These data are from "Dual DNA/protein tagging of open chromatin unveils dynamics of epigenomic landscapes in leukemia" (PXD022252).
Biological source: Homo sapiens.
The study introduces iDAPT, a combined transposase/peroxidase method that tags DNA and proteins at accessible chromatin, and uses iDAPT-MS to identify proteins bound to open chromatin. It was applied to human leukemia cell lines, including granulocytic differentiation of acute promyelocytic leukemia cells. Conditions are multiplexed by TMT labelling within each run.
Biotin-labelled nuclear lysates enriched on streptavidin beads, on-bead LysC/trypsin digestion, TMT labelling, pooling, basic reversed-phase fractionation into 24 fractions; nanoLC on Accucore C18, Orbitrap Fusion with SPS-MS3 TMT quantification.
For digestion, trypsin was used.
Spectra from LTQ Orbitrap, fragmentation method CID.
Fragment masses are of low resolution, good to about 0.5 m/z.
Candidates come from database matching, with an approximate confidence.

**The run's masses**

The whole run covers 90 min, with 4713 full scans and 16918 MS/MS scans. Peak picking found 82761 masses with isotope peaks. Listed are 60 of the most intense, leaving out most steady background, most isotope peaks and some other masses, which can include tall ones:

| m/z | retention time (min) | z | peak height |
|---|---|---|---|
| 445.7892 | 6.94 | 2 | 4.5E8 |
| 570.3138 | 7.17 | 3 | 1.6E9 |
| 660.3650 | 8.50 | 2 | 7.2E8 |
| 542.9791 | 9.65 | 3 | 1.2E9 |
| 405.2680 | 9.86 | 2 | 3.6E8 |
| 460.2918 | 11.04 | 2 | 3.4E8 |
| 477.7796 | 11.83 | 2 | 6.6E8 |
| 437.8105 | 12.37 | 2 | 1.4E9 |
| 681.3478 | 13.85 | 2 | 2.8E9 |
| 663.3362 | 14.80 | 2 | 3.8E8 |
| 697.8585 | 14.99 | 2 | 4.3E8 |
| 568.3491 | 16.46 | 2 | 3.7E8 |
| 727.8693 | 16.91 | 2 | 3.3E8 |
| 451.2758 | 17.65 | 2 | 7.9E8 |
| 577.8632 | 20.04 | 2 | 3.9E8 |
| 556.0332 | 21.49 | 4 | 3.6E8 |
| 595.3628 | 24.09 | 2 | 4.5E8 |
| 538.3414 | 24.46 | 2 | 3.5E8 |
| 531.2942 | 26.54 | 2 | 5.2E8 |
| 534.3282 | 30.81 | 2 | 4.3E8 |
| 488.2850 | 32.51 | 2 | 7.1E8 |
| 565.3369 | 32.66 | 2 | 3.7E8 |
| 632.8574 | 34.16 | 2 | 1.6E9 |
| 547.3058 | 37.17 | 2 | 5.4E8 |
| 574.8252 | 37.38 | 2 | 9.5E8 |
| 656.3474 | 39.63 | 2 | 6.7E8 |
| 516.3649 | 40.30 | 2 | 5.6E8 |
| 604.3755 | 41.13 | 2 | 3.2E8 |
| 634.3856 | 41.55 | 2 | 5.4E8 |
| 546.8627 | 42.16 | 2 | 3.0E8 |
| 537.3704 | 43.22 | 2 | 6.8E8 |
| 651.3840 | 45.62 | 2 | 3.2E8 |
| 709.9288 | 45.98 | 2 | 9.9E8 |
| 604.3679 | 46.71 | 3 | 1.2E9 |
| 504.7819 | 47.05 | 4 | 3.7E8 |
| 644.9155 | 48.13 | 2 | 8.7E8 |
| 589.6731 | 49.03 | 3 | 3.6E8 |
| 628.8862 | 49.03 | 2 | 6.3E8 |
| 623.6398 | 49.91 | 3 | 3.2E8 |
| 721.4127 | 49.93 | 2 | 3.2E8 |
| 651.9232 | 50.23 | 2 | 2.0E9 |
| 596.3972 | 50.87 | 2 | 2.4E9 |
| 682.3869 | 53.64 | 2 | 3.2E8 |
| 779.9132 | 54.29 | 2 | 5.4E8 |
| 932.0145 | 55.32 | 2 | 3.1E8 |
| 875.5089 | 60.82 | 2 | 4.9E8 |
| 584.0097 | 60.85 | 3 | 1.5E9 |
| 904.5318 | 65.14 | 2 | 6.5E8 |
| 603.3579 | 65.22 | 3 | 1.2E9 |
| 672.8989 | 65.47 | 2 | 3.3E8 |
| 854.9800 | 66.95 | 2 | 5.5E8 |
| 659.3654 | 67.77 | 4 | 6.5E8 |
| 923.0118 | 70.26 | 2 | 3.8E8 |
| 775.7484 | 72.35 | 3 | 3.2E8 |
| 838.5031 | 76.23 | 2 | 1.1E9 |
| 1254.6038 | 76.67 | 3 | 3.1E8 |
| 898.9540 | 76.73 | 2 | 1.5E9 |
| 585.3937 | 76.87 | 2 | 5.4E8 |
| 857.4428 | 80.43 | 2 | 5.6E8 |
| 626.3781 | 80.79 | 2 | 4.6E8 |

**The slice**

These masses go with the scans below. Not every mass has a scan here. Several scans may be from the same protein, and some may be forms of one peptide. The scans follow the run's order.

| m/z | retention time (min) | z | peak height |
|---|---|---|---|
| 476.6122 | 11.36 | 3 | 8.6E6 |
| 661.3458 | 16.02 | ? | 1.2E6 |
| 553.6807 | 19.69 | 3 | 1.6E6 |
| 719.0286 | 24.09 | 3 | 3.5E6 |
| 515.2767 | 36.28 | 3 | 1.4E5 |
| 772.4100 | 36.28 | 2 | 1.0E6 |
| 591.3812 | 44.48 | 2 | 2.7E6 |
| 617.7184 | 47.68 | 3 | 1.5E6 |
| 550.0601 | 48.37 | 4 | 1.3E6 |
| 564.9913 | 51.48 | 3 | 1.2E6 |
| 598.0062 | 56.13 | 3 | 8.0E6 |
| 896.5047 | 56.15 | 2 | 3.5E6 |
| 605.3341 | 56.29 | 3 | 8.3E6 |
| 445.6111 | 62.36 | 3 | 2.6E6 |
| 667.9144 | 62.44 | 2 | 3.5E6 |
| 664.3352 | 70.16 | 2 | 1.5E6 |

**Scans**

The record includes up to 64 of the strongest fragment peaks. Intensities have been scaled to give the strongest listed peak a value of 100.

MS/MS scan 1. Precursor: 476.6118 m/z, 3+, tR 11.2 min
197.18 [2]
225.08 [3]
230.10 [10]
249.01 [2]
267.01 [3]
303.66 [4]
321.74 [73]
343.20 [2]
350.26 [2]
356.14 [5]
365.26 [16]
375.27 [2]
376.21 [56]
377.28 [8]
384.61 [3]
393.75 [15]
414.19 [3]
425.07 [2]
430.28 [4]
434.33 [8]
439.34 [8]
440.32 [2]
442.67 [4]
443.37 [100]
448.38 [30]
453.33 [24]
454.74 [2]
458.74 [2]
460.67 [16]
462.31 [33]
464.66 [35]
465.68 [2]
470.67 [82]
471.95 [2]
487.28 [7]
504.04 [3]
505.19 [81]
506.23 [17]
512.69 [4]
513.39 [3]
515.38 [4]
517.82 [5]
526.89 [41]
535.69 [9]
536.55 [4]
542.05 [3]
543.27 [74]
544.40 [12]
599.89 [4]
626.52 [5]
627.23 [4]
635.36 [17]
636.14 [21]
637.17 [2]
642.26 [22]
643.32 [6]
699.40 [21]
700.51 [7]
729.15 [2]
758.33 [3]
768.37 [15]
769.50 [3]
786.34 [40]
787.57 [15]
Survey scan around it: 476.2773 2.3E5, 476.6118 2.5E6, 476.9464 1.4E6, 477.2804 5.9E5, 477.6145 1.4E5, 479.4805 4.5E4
ID: [TMT6plex]-LAEVGSHEK[TMT6plex] [firm, 99%]
Source protein: Membrane-associated tyrosine- and threonine-specific cdc2-inhibitory kinase (PKMYT1, Q99640)
Interpreted peaks: 321.74 is b4++, 343.20 is b1, 365.26 is y4++, 376.21 is y1, 377.28 is y1 isotope, 393.75 is y5++ or b6++, 414.19 is b2, 434.33 is y6-H2O++, 443.37 is y6++, 453.33 is b7-H2O++, 462.31 is b7++, 470.67 is precursor-H2O+++, 487.28 is y2-H2O, 505.19 is y2, 506.23 is y2 isotope, 526.89 is b8++, 543.27 is b3 or y8++, 642.26 is y3, 643.32 is y3 isotope, 699.40 is b5, 700.51 is b5 isotope, 768.37 is b6-H2O or y5-H2O, 786.34 is y5 or b6

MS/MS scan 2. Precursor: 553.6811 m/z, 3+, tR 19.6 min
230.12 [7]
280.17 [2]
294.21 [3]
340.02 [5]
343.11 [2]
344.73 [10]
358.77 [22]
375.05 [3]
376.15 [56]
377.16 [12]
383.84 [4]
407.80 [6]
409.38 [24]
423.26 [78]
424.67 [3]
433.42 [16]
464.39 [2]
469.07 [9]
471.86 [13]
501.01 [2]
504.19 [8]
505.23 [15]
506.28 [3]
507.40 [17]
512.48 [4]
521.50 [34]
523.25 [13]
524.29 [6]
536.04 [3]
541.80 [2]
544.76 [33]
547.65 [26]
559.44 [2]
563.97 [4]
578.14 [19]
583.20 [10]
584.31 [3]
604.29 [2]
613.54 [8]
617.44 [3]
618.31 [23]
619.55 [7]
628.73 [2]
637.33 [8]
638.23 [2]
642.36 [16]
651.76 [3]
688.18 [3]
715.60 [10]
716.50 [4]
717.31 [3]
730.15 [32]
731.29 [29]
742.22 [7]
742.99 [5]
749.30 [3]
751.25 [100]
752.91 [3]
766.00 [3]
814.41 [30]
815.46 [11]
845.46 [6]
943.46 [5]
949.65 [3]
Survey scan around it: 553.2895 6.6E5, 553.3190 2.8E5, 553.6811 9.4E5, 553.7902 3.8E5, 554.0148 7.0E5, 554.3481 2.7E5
ID: [TMT6plex]-K[TMT6plex]EEPVLEK[TMT6plex] [firm, 99%]
Source protein: Transcription factor TFIIIB component B'' homolog (BDP1, A6H8Y1)
Interpreted peaks: 358.77 is b2++, 376.15 is y1, 377.16 is y1 isotope, 407.80 is y5++, 423.26 is b3++, 471.86 is b4++, 505.23 is y2, 506.28 is y2 isotope, 521.50 is b5++, 547.65 is precursor-H2O+++, 559.44 is a1, 578.14 is b6++, 618.31 is y3, 642.36 is b7++, 814.41 is y5, 815.46 is y5 isotope, 845.46 is b3, 943.46 is y6

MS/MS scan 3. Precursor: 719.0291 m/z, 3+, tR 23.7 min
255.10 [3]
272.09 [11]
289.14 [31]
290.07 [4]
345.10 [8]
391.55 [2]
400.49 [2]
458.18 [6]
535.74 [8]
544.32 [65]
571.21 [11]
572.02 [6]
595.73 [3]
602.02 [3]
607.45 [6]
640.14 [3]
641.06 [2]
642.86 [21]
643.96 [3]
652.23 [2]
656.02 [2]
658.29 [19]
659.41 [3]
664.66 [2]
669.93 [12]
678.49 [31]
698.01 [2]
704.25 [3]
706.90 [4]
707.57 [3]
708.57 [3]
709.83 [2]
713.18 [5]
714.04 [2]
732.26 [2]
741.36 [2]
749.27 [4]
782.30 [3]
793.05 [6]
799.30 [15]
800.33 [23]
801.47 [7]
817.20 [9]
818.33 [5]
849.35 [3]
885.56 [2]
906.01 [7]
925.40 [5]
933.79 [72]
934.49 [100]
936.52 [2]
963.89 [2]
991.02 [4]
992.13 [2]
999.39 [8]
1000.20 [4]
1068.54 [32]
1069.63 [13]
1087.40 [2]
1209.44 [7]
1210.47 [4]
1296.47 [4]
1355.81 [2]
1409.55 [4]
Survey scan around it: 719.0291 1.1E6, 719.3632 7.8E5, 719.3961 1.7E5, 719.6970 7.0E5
ID: [TMT6plex]-DLLSPPTDNRPGQMDNR [firm, 99%]
Source protein: Lysine-specific demethylase 2B (KDM2B, Q8NHM5)
Interpreted peaks: 272.09 is y2-NH3, 289.14 is y2, 345.10 is b1, 458.18 is b2, 535.74 is y9-NH3++ or y9-H2O++, 544.32 is y9++, 571.21 is b3, 602.02 is y10++, 652.23 is y11++, 658.29 is b4, 659.41 is b4 isotope, 669.93 is b10++, 713.18 is precursor-H2O+++, 749.27 is y13++, 793.05 is y14++, 799.30 is y7-H2O, 800.33 is y7-NH3, 801.47 is y7-NH3 isotope, 817.20 is y7, 818.33 is y7 isotope, 849.35 is y15++, 906.01 is y16++, 933.79 is b15++, 991.02 is b16++, 1068.54 is b8, 1069.63 is b8 isotope, 1087.40 is y9

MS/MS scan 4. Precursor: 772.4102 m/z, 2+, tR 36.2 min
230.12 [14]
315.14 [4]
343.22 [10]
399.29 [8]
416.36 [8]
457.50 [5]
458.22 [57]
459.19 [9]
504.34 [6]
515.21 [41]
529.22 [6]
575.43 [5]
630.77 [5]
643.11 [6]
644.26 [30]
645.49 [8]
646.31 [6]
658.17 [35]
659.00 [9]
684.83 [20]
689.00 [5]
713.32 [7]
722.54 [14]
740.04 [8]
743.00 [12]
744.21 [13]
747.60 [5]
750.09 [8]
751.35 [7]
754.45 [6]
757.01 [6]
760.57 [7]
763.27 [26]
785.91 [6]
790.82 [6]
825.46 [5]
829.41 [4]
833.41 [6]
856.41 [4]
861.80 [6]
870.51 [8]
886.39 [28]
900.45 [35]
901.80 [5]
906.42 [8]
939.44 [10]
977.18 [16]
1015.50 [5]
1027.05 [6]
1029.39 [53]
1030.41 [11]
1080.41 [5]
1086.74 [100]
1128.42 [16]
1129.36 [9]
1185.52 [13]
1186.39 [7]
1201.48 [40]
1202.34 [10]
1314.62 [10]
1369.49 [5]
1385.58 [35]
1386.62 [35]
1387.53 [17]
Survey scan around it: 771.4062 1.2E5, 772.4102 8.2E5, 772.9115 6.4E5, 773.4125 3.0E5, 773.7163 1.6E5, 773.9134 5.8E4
ID: [TMT6plex]-IDAELEEVGPSR [firm, 99%]
Source protein: Transcription factor TFIIIB component B'' homolog (BDP1, A6H8Y1)
Interpreted peaks: 315.14 is a1, 343.22 is b1, 458.22 is b2, 459.19 is b2 isotope, 515.21 is y5, 529.22 is b3, 644.26 is y6, 658.17 is b4, 659.00 is b4 isotope, 763.27 is precursor-H2O++, 886.39 is y8, 900.45 is b6, 1015.50 is y9, 1029.39 is b7, 1030.41 is b7 isotope, 1128.42 is b8, 1129.36 is b8 isotope, 1185.52 is b9, 1186.39 is b9 isotope, 1201.48 is y11, 1202.34 is y11 isotope, 1369.49 is b11

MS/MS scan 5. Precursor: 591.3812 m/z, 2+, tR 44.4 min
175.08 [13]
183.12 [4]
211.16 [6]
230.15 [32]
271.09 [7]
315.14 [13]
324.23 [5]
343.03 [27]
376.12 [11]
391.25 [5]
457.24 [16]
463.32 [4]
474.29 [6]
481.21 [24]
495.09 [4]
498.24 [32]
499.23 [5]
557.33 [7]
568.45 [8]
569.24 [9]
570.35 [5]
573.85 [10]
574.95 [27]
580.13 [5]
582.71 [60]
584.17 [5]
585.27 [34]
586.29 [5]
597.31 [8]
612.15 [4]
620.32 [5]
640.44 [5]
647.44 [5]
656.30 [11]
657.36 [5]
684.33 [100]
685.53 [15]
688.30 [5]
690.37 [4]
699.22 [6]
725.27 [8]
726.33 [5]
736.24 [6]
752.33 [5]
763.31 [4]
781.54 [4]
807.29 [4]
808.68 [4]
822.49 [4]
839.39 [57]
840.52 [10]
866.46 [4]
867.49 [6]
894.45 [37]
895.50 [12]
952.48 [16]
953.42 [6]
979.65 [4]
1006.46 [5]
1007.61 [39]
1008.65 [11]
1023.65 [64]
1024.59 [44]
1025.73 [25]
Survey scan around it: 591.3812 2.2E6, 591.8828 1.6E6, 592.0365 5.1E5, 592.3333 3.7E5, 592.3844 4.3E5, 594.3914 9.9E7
ID: [TMT6plex]-LNQVPILR [firm, 99%]
Source protein: Transcription factor TFIIIB component B'' homolog (BDP1, A6H8Y1)
Interpreted peaks: 175.08 is y1, 271.09 is y2-NH3, 315.14 is a1, 343.03 is b1, 457.24 is b2, 481.21 is y4-NH3, 498.24 is y4, 499.23 is y4 isotope, 557.33 is a3, 582.71 is precursor-H2O++, 585.27 is b3, 586.29 is b3 isotope, 597.31 is y5, 656.30 is a4, 684.33 is b4, 685.53 is b4 isotope, 763.31 is b5-H2O, 781.54 is b5, 822.49 is y7-NH3, 839.39 is y7, 840.52 is y7 isotope, 866.46 is a6, 894.45 is b6, 895.50 is b6 isotope, 1007.61 is b7, 1008.65 is b7 isotope

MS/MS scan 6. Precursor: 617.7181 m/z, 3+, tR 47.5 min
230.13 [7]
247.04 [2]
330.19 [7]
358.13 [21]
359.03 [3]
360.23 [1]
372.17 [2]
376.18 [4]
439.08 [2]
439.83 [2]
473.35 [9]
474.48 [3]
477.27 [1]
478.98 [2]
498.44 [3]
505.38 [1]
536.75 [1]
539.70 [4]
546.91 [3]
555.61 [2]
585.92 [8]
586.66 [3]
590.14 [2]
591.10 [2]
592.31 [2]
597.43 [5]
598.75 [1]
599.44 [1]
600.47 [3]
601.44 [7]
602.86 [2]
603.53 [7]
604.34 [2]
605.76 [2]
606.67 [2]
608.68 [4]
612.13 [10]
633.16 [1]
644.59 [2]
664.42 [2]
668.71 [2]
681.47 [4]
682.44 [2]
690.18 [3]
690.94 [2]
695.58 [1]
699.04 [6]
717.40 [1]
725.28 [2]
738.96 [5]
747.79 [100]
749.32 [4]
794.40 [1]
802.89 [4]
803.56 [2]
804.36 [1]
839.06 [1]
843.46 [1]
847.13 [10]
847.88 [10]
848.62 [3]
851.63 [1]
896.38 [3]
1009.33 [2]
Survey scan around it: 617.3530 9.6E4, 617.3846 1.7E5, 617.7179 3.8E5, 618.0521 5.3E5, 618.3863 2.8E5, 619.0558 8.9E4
ID: [TMT6plex]-QPPETLLTLRPK[TMT6plex] [firm, 99%]
Source protein: Up-regulator of cell proliferation (URGCP, Q8TCY9)
Interpreted peaks: 330.19 is a1, 358.13 is b1, 359.03 is b1 isotope, 376.18 is y1, 473.35 is y2, 474.48 is y2 isotope, 585.92 is y8++, 602.86 is b9-H2O++, 699.04 is y10++, 747.79 is y11++

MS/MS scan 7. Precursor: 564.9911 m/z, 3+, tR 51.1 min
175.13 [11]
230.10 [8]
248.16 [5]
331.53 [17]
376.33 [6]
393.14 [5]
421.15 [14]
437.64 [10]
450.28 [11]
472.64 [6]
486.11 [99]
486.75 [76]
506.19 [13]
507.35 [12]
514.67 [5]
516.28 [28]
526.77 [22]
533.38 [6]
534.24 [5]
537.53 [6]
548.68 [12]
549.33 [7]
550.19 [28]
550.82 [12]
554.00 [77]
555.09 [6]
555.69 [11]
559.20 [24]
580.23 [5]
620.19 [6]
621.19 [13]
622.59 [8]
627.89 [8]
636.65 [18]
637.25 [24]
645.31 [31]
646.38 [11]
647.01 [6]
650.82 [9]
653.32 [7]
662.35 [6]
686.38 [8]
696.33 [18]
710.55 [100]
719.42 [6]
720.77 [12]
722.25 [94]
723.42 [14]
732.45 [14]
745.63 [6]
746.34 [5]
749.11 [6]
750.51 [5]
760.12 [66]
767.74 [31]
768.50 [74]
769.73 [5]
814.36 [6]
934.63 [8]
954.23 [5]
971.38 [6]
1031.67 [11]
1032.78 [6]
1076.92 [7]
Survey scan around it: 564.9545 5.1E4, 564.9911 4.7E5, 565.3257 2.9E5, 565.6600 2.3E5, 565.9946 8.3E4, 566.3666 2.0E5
ID: [TMT6plex]-YLRPPN[Deamidated]TSLFVR [firm, 98%]
Source protein: Serine/arginine-rich splicing factor 10 (SRSF10, O75494)
Interpreted peaks: 175.13 is y1, 331.53 is b3++, 393.14 is b1, 421.15 is y3, 486.11 is b6++, 506.19 is b2, 516.28 is y9++ or y4-H2O, 559.20 is precursor-H2O+++, 580.23 is b8++, 621.19 is y5, 627.89 is b9-H2O++, 637.25 is b9++, 645.31 is b3-NH3, 646.38 is b3-NH3 isotope, 650.82 is y11++, 662.35 is b3, 710.55 is b10++, 722.25 is y6, 723.42 is y6 isotope, 760.12 is b11++, 934.63 is y8, 971.38 is b6, 1031.67 is y9, 1032.78 is y9 isotope

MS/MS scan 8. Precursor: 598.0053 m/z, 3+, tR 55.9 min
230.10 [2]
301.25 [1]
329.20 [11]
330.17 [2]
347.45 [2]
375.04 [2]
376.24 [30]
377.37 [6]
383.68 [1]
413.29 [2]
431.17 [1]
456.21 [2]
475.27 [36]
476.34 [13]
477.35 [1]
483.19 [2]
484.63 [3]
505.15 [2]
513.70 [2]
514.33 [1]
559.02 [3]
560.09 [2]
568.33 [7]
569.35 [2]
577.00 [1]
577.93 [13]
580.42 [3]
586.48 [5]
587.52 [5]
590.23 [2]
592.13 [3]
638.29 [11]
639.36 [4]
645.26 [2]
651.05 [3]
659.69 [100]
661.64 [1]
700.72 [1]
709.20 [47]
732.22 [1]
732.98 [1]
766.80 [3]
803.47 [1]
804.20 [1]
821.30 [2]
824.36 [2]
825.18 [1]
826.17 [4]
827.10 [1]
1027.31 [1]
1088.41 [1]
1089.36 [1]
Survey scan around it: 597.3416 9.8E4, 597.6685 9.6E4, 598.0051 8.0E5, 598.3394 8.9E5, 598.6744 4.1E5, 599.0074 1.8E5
ID: [TMT6plex]-VPGLPMSDQYVK[TMT6plex] [firm, 99%]
Source protein: AP-3 complex subunit delta-1 (AP3D1, O14617)
Interpreted peaks: 329.20 is b1, 376.24 is y1, 377.37 is y1 isotope, 475.27 is y2, 476.34 is y2 isotope, 484.63 is y6++, 568.33 is a4, 577.93 is b9++, 592.13 is precursor-H2O+++, 638.29 is y3, 639.36 is y3 isotope, 659.69 is b10++, 709.20 is b11++

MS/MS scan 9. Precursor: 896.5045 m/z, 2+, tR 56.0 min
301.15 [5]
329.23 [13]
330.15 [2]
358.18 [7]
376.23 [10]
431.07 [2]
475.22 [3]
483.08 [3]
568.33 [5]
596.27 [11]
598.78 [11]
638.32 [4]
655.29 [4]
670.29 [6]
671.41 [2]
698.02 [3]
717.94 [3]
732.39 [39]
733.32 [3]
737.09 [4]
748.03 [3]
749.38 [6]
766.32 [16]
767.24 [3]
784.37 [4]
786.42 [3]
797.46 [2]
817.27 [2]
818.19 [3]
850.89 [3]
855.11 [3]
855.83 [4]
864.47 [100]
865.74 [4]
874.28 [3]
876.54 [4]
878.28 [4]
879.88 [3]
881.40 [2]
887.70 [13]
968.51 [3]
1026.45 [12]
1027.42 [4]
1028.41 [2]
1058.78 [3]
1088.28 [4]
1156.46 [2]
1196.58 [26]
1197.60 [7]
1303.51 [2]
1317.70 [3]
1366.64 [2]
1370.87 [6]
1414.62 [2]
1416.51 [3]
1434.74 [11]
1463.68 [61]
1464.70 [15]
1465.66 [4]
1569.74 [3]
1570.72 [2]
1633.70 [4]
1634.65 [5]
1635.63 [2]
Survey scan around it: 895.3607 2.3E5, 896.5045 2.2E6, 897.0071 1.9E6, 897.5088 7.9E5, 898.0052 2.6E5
Same neutral mass as scan 8, at another charge and at about the same time. Shared peaks include scan 8's b1, y1, y2 and y3.
ID: [TMT6plex]-VPGLPMSDQYVK[TMT6plex] [firm, 99%]
Source protein: AP-3 complex subunit delta-1 (AP3D1, O14617)
Interpreted peaks: 301.15 is a1, 329.23 is b1, 358.18 is y1-H2O, 376.23 is y1, 475.22 is y2, 483.08 is b3, 568.33 is a4, 596.27 is b4, 598.78 is y8++, 638.32 is y3, 655.29 is y9++, 732.39 is y11++, 749.38 is y4-NH3, 766.32 is y4, 767.24 is y4 isotope, 864.47 is y5-NH3, 881.40 is y5, 887.70 is precursor-H2O++, 968.51 is y6, 1026.45 is b8, 1027.42 is b8 isotope, 1196.58 is y8, 1197.60 is y8 isotope, 1317.70 is b10, 1366.64 is y10, 1416.51 is b11, 1463.68 is y11, 1464.70 is y11 isotope

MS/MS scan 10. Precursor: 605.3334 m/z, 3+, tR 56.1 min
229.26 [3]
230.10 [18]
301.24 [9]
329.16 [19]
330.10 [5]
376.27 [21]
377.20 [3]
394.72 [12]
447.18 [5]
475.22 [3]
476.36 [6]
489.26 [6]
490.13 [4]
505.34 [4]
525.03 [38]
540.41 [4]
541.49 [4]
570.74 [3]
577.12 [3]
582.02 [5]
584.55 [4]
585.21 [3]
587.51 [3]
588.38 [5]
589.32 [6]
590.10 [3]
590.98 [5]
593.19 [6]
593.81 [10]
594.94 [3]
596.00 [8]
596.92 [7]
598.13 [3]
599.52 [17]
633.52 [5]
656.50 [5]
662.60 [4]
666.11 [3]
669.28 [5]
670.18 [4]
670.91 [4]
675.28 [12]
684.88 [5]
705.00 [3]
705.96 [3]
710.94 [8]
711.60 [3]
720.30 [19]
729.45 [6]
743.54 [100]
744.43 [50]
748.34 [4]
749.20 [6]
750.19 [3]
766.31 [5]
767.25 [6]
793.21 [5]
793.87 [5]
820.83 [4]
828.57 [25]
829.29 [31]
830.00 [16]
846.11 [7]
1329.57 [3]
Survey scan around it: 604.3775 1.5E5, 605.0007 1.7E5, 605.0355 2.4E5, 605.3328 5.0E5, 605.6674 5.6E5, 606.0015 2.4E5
Compared with scan 9, this peptide measures about 21.98 Da heavier. The peaks in common include that scan's b1, y1, y2 and y4. Moved by the same mass, divided by the ion's charge: that scan's y11++ to 743.54.
ID: [TMT6plex]-VPGLPMSDQYVK[TMT6plex] with a sodium ion in place of a proton (+21.982 Da); the site is not settled [good, 90%]
Source protein: AP-3 complex subunit delta-1 (AP3D1, O14617)
Interpreted peaks: 301.24 is a1, 329.16 is b1, 376.27 is y1, 377.20 is y1 isotope, 475.22 is y2, 525.03 is b8++, 599.52 is precursor-H2O+++, 675.28 is b5-H2O, 710.94 is b11-H2O++, 720.30 is b11++, 743.54 is y11++, 766.31 is y4

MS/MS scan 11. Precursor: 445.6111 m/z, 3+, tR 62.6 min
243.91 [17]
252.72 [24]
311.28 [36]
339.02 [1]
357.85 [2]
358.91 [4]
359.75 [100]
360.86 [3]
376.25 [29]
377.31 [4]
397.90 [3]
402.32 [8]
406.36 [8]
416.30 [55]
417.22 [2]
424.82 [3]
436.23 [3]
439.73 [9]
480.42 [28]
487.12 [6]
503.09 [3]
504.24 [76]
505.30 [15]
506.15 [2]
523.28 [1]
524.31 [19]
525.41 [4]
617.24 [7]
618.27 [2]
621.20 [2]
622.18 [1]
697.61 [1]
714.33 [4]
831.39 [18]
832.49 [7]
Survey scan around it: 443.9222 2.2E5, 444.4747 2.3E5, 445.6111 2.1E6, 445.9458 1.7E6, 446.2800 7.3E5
ID: [TMT6plex]-FFPPLQK[TMT6plex] [firm, 99%]
Source protein: Zinc finger MYM-type protein 4 (ZMYM4, Q5VZL5)
Interpreted peaks: 252.72 is y2++, 311.28 is b3++, 359.75 is b4++, 376.25 is y1, 406.36 is y5++, 416.30 is b5++, 439.73 is precursor-H2O+++, 480.42 is b6++, 487.12 is y2-NH3, 504.24 is y2, 505.30 is y2 isotope, 524.31 is b2, 525.41 is b2 isotope, 617.24 is y3, 618.27 is y3 isotope, 621.20 is b3, 714.33 is y4, 831.39 is b5, 832.49 is b5 isotope

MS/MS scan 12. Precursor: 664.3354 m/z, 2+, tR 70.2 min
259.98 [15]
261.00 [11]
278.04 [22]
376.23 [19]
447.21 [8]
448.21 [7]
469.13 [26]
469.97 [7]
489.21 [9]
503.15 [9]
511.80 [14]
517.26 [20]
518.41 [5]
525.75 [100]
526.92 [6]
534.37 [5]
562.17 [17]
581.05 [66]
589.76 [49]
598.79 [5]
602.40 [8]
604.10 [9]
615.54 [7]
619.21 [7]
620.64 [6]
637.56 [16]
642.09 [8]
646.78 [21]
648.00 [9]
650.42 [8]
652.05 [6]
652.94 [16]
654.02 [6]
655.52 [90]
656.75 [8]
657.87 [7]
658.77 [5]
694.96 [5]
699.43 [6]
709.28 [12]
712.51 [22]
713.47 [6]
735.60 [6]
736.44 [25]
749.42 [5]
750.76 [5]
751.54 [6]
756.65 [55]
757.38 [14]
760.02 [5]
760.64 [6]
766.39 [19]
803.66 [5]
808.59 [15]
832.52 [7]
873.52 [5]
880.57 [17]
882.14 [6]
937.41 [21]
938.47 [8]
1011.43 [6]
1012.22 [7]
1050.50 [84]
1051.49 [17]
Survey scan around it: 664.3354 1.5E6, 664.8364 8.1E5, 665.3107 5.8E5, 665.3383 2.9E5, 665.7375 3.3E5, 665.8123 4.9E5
ID: [TMT6plex]-AFNFGNGLQM [firm, 99%]
Source protein: Fatty acid CoA ligase Acsl3 (ACSL3, O95573)
Interpreted peaks: 259.98 is y2-H2O, 278.04 is y2, 534.37 is a3, 562.17 is y5 or b3, 619.21 is y6, 655.52 is precursor-H2O++, 709.28 is b4, 766.39 is b5 or y7, 937.41 is b7, 938.47 is b7 isotope, 1050.50 is b8, 1051.49 is b8 isotope

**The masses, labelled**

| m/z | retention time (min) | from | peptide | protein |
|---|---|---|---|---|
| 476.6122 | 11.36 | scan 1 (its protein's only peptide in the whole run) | [TMT6plex]-LAEVGSHEK[TMT6plex] | PKMYT1 (rests on one peptide) |
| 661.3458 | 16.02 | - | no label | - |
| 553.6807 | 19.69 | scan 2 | [TMT6plex]-K[TMT6plex]EEPVLEK[TMT6plex] | BDP1 |
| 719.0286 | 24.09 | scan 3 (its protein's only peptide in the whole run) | [TMT6plex]-DLLSPPTDNRPGQMDNR | KDM2B (rests on one peptide) |
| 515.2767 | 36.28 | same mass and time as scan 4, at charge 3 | [TMT6plex]-IDAELEEVGPSR | BDP1 |
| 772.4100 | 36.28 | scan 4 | [TMT6plex]-IDAELEEVGPSR | BDP1 |
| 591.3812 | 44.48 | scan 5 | [TMT6plex]-LNQVPILR | BDP1 |
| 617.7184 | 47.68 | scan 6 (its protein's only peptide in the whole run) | [TMT6plex]-QPPETLLTLRPK[TMT6plex] | URGCP (rests on one peptide) |
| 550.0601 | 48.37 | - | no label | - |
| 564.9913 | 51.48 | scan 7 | [TMT6plex]-YLRPPN[Deamidated]TSLFVR | SRSF10 |
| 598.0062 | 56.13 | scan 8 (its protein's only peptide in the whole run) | [TMT6plex]-VPGLPMSDQYVK[TMT6plex] | AP3D1 (rests on one peptide) |
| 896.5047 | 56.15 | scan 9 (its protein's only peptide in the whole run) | [TMT6plex]-VPGLPMSDQYVK[TMT6plex] | AP3D1 (rests on one peptide) |
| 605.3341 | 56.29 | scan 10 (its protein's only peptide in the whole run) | [TMT6plex]-VPGLPMSDQYVK[TMT6plex] with a sodium ion in place of a proton (+21.982 Da) (unlocalised) | AP3D1 (rests on one peptide) |
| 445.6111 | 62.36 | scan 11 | [TMT6plex]-FFPPLQK[TMT6plex] | ZMYM4 |
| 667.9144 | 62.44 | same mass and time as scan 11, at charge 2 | [TMT6plex]-FFPPLQK[TMT6plex] | ZMYM4 |
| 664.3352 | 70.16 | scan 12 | [TMT6plex]-AFNFGNGLQM | ACSL3 |

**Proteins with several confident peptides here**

- Scans 2, 4 and 5: 3 peptides of Transcription factor TFIIIB component B'' homolog (BDP1, A6H8Y1). These scans cover residues 801-808, 1696-1703 and 1759-1770 of its 2624 residues.